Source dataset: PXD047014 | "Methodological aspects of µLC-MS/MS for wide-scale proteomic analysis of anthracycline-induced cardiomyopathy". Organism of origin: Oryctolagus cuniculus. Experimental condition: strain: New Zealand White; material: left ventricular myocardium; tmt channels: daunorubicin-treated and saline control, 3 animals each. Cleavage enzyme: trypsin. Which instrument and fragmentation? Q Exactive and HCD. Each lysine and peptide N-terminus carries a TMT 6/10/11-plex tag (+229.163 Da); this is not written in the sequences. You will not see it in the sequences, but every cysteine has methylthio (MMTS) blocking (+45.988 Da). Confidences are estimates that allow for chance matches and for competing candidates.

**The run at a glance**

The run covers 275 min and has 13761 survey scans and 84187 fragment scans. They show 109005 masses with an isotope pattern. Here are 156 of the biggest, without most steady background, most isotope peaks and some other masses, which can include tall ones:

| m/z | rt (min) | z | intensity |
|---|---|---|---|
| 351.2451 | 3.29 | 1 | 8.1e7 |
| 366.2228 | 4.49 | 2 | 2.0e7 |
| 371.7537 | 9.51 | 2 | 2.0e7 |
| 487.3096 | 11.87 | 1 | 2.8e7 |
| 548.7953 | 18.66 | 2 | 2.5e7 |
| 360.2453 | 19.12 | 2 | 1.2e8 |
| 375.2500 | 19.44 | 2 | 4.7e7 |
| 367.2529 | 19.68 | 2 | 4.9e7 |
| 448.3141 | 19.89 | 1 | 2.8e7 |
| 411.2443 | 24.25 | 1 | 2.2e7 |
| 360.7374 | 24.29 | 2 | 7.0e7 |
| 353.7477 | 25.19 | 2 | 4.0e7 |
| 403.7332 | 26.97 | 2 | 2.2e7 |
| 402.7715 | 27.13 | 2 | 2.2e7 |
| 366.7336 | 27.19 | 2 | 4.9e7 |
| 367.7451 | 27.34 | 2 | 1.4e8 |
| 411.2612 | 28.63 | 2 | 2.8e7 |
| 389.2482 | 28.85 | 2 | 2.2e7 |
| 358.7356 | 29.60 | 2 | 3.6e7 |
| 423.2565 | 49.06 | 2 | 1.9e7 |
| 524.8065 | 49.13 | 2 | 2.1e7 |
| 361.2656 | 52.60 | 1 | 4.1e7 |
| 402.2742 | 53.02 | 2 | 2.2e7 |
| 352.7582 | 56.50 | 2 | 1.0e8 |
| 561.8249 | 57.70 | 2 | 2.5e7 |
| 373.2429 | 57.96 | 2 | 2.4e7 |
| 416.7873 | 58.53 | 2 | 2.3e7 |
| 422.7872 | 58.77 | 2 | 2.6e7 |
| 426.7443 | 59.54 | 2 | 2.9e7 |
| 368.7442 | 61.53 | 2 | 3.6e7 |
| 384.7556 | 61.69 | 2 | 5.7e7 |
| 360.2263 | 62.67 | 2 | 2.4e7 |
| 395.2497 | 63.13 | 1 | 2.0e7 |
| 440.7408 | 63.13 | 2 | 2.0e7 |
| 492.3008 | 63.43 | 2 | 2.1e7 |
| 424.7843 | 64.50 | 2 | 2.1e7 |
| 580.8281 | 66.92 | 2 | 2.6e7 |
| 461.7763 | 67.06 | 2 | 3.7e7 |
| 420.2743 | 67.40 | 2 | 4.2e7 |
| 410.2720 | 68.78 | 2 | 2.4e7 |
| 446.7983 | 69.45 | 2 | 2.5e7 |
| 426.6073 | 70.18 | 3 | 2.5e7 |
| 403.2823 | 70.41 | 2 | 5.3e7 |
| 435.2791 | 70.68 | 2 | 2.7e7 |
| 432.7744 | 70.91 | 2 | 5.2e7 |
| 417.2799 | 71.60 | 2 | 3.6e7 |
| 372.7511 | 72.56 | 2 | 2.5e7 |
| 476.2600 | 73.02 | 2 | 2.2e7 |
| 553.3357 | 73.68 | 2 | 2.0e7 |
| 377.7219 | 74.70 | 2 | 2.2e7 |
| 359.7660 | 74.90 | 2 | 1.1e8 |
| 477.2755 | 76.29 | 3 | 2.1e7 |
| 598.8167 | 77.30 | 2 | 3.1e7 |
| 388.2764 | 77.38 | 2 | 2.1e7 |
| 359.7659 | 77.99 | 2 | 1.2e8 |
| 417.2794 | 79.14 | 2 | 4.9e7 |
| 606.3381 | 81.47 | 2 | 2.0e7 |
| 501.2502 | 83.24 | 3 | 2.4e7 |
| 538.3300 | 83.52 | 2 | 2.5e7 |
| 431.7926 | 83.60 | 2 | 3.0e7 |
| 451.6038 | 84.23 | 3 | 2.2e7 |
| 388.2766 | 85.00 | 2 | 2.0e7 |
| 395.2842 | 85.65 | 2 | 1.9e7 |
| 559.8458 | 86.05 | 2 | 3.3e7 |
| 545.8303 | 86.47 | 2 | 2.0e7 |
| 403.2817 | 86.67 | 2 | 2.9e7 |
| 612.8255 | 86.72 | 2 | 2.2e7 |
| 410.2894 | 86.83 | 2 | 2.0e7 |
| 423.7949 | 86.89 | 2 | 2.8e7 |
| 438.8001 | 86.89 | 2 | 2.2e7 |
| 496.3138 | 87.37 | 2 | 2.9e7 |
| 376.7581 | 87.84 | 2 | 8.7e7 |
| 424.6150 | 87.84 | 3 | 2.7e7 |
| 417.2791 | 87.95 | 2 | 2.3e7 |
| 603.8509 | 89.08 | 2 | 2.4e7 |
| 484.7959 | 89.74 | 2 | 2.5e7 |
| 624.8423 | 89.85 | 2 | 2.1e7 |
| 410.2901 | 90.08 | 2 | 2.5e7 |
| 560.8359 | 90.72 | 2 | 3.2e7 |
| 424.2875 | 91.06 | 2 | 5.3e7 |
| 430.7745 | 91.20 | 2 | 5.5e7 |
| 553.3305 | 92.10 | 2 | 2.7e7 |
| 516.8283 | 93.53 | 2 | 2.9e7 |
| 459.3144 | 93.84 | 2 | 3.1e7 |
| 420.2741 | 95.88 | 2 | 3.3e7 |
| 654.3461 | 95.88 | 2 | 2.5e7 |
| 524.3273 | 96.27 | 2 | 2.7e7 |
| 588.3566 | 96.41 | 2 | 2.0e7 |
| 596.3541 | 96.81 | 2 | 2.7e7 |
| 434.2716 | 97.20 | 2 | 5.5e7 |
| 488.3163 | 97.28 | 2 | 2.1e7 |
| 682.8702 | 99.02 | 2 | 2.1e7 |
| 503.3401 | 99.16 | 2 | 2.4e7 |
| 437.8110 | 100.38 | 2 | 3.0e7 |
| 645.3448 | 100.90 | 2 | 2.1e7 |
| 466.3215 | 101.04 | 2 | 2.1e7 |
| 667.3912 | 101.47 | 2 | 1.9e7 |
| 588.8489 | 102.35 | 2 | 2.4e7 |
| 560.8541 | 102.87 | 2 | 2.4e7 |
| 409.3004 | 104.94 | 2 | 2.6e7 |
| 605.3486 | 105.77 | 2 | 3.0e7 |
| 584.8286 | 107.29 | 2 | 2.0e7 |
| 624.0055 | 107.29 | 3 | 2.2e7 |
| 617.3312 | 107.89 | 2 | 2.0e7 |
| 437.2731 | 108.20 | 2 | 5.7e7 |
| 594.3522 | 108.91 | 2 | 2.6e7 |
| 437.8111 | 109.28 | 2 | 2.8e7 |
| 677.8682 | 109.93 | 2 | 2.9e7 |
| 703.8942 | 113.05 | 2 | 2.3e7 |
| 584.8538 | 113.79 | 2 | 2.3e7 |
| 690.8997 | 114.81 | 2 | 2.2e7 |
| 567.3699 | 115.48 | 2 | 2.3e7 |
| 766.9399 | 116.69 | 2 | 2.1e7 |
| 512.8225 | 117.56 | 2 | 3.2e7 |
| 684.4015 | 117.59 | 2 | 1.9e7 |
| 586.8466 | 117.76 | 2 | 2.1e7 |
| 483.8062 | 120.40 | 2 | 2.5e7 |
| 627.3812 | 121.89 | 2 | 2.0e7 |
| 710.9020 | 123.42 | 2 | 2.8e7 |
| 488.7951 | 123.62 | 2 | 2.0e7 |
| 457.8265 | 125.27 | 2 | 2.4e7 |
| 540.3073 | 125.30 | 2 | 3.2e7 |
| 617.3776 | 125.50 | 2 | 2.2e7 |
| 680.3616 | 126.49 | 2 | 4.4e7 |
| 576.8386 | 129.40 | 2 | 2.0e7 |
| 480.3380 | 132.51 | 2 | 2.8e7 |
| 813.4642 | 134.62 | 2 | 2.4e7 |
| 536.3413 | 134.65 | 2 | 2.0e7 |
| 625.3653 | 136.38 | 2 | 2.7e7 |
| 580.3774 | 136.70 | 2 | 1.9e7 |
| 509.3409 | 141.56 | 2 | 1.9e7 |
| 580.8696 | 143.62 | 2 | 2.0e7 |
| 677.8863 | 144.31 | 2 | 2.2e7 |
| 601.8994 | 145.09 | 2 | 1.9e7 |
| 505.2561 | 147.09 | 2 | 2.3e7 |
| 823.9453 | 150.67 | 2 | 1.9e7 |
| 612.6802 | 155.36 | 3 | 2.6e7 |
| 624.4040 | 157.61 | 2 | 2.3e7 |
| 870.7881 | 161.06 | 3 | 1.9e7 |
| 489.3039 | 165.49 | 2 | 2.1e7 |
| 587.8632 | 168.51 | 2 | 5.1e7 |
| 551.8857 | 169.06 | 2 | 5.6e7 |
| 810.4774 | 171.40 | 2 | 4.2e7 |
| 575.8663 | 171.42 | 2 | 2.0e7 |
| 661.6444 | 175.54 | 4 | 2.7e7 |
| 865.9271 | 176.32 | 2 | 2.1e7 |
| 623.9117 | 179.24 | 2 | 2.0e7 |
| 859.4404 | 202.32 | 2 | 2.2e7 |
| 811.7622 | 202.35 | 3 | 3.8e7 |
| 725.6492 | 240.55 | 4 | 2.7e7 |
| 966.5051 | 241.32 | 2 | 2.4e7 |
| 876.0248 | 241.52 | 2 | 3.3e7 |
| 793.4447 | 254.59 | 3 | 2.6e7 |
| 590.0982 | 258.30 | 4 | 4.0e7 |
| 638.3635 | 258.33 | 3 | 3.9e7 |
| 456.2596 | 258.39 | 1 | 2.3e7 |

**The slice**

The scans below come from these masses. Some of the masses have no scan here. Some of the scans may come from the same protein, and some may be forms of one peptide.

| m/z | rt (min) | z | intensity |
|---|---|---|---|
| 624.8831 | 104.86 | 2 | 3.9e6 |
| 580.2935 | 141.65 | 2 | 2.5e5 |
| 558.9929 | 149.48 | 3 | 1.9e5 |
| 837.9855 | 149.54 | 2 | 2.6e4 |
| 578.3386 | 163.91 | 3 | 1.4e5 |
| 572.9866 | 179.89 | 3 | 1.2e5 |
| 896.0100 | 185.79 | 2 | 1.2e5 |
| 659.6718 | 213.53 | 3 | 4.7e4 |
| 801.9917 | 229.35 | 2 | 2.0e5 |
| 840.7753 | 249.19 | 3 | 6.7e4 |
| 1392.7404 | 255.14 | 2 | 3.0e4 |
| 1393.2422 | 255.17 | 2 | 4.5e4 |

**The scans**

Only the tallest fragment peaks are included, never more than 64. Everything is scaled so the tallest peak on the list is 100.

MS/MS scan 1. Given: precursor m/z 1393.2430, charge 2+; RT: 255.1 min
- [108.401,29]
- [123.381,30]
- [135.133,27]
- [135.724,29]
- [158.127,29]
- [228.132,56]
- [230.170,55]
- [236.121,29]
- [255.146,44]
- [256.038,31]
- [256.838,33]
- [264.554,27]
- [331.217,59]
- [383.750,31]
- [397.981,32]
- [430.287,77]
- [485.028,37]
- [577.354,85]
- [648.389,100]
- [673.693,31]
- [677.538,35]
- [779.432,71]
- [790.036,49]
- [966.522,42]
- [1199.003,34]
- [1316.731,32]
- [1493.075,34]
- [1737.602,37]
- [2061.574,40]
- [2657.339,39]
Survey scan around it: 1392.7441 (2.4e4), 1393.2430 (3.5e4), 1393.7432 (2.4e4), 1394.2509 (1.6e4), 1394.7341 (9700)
Sequence: TVFAMPETAIGLFPDVGGGYFLPR with an M+1 precursor (0.60)
Protein: 3-hydroxyisobutyryl-CoA hydrolase (HIBCH, G1SP32), if the peptide is right
Peaks accounted for: b1 +T = 331.217, b2 +V = 430.287, b3 +F = 577.354, b4 +A = 648.389, b5 +M = 779.432, y2-17 = 255.146, cleaved tag = 230.170

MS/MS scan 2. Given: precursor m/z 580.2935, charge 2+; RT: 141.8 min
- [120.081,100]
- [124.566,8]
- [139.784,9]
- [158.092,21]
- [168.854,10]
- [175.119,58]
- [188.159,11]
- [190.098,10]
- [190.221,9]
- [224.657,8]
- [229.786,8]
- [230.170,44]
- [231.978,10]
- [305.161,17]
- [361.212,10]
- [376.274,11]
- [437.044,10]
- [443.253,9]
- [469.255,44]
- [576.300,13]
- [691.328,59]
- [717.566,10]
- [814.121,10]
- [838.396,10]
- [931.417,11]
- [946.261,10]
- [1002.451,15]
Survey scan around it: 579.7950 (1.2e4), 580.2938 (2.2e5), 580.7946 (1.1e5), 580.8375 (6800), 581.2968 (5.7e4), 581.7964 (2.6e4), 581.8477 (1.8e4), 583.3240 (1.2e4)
Sequence: MSQDFFR (0.75)
Protein: 3-hydroxyisobutyryl-CoA hydrolase (HIBCH, G1SP32), if the peptide is right
Peaks accounted for: y1 +R = 175.119, y3 +FF = 469.255, b1 +M = 361.212, b3 +SQ = 576.300, b4 +D = 691.328, b5 +F = 838.396, y1-17 = 158.092, y2-17 = 305.161, immonium F = 120.081, cleaved tag = 230.170

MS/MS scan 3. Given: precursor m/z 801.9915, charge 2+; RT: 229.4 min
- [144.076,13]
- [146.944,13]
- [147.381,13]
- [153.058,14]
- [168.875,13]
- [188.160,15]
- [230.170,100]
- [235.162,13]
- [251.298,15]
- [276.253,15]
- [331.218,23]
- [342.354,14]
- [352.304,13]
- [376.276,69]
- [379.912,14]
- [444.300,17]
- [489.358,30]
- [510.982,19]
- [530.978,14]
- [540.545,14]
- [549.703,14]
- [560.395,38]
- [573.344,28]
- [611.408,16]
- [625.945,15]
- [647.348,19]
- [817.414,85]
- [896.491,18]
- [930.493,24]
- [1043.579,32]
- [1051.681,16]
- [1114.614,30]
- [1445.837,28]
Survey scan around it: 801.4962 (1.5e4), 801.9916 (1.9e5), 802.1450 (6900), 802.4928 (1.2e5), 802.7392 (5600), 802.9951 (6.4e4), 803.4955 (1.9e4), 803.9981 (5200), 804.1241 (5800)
Sequence: TLEEDLLALK (0.99)
Protein: 3-hydroxyisobutyryl-CoA hydrolase (HIBCH, G1SP32)
Peaks accounted for: y1 +K = 376.276, y2 +L = 489.358, y3 +A = 560.395, b1 +T = 331.218, b2 +L = 444.300, b3 +E = 573.344, b5 +ED = 817.414, b6 +L = 930.493, b7 +L = 1043.579, b8 +A = 1114.614, cleaved tag = 230.170

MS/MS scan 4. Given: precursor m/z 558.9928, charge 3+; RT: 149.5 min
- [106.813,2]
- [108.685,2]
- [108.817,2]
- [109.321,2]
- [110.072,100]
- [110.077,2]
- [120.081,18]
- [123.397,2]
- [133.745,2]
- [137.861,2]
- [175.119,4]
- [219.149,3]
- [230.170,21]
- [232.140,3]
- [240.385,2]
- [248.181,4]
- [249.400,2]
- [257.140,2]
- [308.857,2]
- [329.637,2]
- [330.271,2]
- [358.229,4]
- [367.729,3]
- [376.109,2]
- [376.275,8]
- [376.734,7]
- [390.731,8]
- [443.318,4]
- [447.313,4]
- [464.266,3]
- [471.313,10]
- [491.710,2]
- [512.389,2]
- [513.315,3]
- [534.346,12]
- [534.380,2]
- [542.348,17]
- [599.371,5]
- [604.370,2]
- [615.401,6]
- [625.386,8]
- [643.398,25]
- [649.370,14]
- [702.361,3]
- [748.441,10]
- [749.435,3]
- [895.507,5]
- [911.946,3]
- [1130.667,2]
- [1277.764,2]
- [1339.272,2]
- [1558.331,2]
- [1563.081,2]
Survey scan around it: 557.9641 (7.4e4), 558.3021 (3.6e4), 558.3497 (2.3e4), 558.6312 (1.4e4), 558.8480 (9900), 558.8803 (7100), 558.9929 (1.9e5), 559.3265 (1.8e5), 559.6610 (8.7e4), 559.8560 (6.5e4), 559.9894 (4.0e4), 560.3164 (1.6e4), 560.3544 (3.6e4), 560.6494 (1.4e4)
Sequence: AGIATHFVDSAK (0.99)
Protein: 3-hydroxyisobutyryl-CoA hydrolase (HIBCH, G1SP32)
Peaks accounted for: y1 +K = 376.275, y2 +A = 447.313, y3 +S = 534.346, y4 +D = 649.370, y5 +V = 748.441, y6 +F = 895.507, b2 +AG = 358.229, b3 +I = 471.313, b4 +A = 542.348, b5 +T = 643.398, b6^2+ +H = 390.731, b7^2+ +F = 464.266, b5-18 = 625.386, a3 = 443.318, a5 = 615.401, immonium H = 110.072, immonium F = 120.081, cleaved tag = 230.170

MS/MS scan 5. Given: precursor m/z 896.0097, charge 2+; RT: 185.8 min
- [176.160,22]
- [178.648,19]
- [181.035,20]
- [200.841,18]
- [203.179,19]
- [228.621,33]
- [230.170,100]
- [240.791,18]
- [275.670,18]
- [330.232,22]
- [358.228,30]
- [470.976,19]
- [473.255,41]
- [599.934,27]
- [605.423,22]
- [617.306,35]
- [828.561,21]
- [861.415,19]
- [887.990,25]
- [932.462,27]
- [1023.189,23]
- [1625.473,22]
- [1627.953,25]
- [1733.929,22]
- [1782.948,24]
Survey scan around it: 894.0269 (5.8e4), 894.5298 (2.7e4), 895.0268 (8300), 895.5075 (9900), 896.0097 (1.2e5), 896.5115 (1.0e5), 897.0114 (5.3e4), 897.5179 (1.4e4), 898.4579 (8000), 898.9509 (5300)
Sequence: QDGSPFALEQLK (0.90)
Protein: 3-hydroxyisobutyryl-CoA hydrolase (HIBCH, G1SP32)
Peaks accounted for: b1 +Q = 358.228, b2 +D = 473.255, b4 +GS = 617.306, b6 +PF = 861.415, b7 +A = 932.462, a1 = 330.232, cleaved tag = 230.170

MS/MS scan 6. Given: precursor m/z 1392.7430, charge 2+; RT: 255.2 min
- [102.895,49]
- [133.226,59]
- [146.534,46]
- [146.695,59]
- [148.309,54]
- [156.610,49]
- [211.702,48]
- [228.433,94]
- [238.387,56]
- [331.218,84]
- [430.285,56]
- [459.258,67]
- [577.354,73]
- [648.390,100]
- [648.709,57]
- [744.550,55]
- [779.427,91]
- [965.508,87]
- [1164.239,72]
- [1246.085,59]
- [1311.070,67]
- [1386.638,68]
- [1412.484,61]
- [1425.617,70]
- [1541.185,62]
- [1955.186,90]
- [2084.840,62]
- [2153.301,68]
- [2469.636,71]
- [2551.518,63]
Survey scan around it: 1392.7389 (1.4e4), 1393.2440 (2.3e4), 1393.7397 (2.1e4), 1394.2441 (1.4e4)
Sequence: TVFAMPETAIGLFPDVGGGYFLPR (0.90)
Protein: 3-hydroxyisobutyryl-CoA hydrolase (HIBCH, G1SP32)
Peaks accounted for: y9 = 965.508, b1 +T = 331.218, b2 +V = 430.285, b3 +F = 577.354, b4 +A = 648.390, b5 +M = 779.427

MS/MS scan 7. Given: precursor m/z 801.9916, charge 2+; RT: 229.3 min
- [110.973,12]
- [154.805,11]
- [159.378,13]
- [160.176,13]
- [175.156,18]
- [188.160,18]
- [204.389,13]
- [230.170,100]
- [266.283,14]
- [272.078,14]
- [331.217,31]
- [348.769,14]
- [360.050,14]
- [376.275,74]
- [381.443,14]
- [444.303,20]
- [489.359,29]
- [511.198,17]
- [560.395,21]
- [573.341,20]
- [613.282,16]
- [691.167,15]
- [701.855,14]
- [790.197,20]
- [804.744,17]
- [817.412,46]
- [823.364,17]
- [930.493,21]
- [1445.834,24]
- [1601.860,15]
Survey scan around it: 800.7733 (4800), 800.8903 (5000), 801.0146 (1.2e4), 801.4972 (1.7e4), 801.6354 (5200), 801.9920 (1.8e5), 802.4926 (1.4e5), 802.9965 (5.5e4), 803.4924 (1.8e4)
The same precursor as scan 3 and at about the same time. The peaks in common include that scan's b1, b2, b3, b5, b6, y1, y2 and y3.
Sequence: TLEEDLLALK (0.99)
Protein: 3-hydroxyisobutyryl-CoA hydrolase (HIBCH, G1SP32)
Peaks accounted for: y1 +K = 376.275, y2 +L = 489.359, y3 +A = 560.395, b1 +T = 331.217, b2 +L = 444.303, b3 +E = 573.341, b5 +ED = 817.412, b6 +L = 930.493, cleaved tag = 230.170

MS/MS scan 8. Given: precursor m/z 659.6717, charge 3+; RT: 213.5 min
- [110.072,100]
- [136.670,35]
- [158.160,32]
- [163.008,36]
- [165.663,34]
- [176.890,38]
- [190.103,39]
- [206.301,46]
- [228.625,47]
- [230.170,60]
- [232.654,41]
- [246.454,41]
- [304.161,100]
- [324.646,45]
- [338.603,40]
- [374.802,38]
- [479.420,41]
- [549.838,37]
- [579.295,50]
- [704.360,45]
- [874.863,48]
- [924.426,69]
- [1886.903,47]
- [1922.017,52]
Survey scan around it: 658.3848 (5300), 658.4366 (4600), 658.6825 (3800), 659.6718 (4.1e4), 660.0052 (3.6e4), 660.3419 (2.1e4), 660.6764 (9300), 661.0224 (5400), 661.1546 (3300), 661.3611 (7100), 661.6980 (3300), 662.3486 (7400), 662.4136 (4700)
Sequence: AYDMVDIVHSVVDER (0.90)
Protein: Propionyl-CoA carboxylase beta chain, mitochondrial (PCCB, G1TTK6)
Peaks accounted for: y2 +ER = 304.161, y6 = 704.360, b3 +AYD = 579.295, b6 +MVD = 924.426, immonium H = 110.072, cleaved tag = 230.170

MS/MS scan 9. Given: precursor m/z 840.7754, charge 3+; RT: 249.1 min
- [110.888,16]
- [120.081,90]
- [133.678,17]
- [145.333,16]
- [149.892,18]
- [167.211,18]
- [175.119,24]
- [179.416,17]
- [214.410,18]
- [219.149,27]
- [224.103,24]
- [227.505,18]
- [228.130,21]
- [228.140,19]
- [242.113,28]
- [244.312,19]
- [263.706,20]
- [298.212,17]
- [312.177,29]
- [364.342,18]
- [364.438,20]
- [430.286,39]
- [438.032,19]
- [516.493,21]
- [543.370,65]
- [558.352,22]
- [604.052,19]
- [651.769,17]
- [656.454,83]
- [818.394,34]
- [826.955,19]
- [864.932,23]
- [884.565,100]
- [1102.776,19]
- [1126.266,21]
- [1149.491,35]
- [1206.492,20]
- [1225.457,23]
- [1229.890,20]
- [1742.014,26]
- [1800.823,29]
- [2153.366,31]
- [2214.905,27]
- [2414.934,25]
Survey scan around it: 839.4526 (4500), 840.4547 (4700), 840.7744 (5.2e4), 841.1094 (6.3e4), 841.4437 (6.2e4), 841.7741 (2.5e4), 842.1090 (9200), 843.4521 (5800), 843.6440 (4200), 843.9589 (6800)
Sequence: ISLLLDPGSFVESDMFVEHR (0.90)
Protein: Propionyl-CoA carboxylase beta chain, mitochondrial (PCCB, G1TTK6)
Peaks accounted for: y1 +R = 175.119, y2 +H = 312.177, y6 = 818.394, y9 +ESD = 1149.491, b2 +IS = 430.286, b3 +L = 543.370, b4 +L = 656.454, b6 +LD = 884.565, int. PGS-18 = 224.103, int. PGS = 242.113, immonium F = 120.081

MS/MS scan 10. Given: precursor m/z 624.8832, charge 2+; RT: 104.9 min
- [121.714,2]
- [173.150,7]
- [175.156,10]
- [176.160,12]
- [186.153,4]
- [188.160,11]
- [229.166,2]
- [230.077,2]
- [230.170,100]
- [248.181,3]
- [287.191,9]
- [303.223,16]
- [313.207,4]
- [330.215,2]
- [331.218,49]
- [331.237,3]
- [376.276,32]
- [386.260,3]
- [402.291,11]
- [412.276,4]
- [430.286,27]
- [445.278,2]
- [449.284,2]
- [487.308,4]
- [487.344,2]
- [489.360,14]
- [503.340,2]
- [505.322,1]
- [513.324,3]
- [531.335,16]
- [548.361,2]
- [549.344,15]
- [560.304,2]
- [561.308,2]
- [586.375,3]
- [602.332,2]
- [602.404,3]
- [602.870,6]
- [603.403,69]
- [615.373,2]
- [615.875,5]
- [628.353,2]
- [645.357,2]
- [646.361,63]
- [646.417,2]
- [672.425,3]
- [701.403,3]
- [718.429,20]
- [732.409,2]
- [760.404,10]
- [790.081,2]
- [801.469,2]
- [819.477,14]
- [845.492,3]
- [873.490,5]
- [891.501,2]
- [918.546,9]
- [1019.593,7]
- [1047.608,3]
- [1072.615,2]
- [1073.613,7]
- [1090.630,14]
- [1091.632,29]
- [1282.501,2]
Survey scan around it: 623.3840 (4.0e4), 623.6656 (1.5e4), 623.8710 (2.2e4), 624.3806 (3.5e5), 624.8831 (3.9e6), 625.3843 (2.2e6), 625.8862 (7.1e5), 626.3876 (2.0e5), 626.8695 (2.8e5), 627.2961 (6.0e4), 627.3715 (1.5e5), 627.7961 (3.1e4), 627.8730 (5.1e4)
Sequence: TVSENLK (0.90)
Protein: DNA helicase MCM8 (MCM8, G1SWZ9)
Peaks accounted for: y1 +K = 376.276, y2 +L = 489.360, y3 +N = 603.403, y5 +SE = 819.477, y6 +V = 918.546, b1 +T = 331.218, b2 +V = 430.286, b4 +SE = 646.361, b5 +N = 760.404, b6 +L = 873.490, y3-17 = 586.375, y5-18 = 801.469, b2-18 = 412.276, b4-18 = 628.353, a1 = 303.223, a2 = 402.291, a5 = 732.409, a6 = 845.492, p-18^2+ = 615.875, cleaved tag = 230.170

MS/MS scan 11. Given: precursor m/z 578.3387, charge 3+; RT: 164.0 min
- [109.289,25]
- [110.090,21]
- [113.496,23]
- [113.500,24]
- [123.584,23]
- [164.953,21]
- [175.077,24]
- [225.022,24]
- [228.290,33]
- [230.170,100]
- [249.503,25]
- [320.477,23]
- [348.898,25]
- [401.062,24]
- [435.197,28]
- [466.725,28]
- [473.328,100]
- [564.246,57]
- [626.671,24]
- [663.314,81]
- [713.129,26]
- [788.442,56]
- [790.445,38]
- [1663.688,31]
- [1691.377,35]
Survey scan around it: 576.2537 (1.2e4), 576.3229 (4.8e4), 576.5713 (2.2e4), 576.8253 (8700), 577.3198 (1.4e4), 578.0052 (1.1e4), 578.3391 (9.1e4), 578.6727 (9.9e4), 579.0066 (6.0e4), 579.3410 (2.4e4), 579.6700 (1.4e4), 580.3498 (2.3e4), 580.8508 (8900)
Sequence: GCAGVITLNRPK (0.80)
Protein: 3-hydroxyisobutyryl-CoA hydrolase (HIBCH, G1SP32), if the peptide is right
Peaks accounted for: y2 +PK = 473.328, b4 = 564.246, b5 +V = 663.314, cleaved tag = 230.170

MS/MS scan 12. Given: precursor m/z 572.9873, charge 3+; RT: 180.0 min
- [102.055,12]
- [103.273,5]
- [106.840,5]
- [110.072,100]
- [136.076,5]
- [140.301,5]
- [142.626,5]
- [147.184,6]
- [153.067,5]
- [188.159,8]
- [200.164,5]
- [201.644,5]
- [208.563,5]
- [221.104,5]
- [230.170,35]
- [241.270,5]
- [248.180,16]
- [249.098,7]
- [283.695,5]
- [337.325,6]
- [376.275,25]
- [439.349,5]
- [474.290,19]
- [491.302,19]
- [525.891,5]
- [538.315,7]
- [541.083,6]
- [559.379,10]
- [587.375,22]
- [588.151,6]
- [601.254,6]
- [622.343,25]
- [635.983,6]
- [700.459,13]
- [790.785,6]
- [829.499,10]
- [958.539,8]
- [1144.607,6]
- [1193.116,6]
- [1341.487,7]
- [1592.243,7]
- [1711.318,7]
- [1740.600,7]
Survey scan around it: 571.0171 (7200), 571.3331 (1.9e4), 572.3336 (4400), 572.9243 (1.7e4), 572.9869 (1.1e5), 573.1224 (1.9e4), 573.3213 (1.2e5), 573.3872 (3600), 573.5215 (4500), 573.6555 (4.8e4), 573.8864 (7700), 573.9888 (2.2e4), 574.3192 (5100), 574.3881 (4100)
Sequence: PFILEEHMDK (0.99)
Protein: 3-hydroxyisobutyryl-CoA hydrolase (HIBCH, G1SP32)
Peaks accounted for: y1 +K = 376.275, y2 +D = 491.302, y3 +M = 622.343, b2 +PF = 474.290, b3 +I = 587.375, b4 +L = 700.459, b5 +E = 829.499, b6 +E = 958.539, a3 = 559.379, immonium E = 102.055, immonium H = 110.072, cleaved tag = 230.170

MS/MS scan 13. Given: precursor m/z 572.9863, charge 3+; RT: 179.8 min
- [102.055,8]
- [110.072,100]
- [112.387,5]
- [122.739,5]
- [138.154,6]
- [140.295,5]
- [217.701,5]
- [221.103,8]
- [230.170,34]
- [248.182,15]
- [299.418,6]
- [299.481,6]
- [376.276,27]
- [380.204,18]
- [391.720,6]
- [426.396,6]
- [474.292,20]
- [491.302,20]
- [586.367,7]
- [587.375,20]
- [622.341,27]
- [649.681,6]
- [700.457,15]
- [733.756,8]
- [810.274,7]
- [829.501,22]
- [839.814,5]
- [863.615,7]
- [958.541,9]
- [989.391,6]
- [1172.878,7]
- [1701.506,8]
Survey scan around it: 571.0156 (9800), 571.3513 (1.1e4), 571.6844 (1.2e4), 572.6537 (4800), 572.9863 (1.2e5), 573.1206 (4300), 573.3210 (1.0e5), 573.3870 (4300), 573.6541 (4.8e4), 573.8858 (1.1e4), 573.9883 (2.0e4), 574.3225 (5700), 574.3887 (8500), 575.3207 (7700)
The same precursor as scan 12 and at about the same time. Shared peaks include that scan's b2, b3, b4, b5, b6, y1, y2 and y3.
Sequence: PFILEEHMDK (0.99)
Protein: 3-hydroxyisobutyryl-CoA hydrolase (HIBCH, G1SP32)
Peaks accounted for: y1 +K = 376.276, y2 +D = 491.302, y3 +M = 622.341, y4^2+ +H = 380.204, b2 +PF = 474.292, b3 +I = 587.375, b4 +L = 700.457, b5 +E = 829.501, b6 +E = 958.541, immonium E = 102.055, immonium H = 110.072, cleaved tag = 230.170

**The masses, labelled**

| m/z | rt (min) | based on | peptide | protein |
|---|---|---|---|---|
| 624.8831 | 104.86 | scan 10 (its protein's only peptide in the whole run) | TVSENLK | MCM8 (rests on one peptide) |
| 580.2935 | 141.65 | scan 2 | MSQDFFR (uncertain) | HIBCH, if the peptide is right |
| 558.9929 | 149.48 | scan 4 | AGIATHFVDSAK | HIBCH |
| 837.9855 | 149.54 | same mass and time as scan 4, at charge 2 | AGIATHFVDSAK | HIBCH |
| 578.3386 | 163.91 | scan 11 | GCAGVITLNRPK (uncertain) | HIBCH, if the peptide is right |
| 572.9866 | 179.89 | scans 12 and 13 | PFILEEHMDK | HIBCH |
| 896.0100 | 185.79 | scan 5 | QDGSPFALEQLK | HIBCH |
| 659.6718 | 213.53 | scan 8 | AYDMVDIVHSVVDER | PCCB |
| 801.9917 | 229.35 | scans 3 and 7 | TLEEDLLALK | HIBCH |
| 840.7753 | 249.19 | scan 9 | ISLLLDPGSFVESDMFVEHR | PCCB |
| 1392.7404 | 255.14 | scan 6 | TVFAMPETAIGLFPDVGGGYFLPR | HIBCH |
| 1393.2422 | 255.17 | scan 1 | TVFAMPETAIGLFPDVGGGYFLPR with an M+1 precursor (uncertain) | HIBCH, if the peptide is right |

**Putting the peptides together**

- Scans 3, 4, 5, 6, 7, 12 and 13: 5 peptides of 3-hydroxyisobutyryl-CoA hydrolase (HIBCH, G1SP32). These scans cover residues 163-186, 210-221, 224-233, 258-267 and 286-297 of its 386 residues. Scans 1, 2 and 11 may belong here too.
- Scans 8 and 9: 2 peptides of Propionyl-CoA carboxylase beta chain, mitochondrial (PCCB, G1TTK6). These scans cover residues 70-89 and 313-327 of its 539 residues.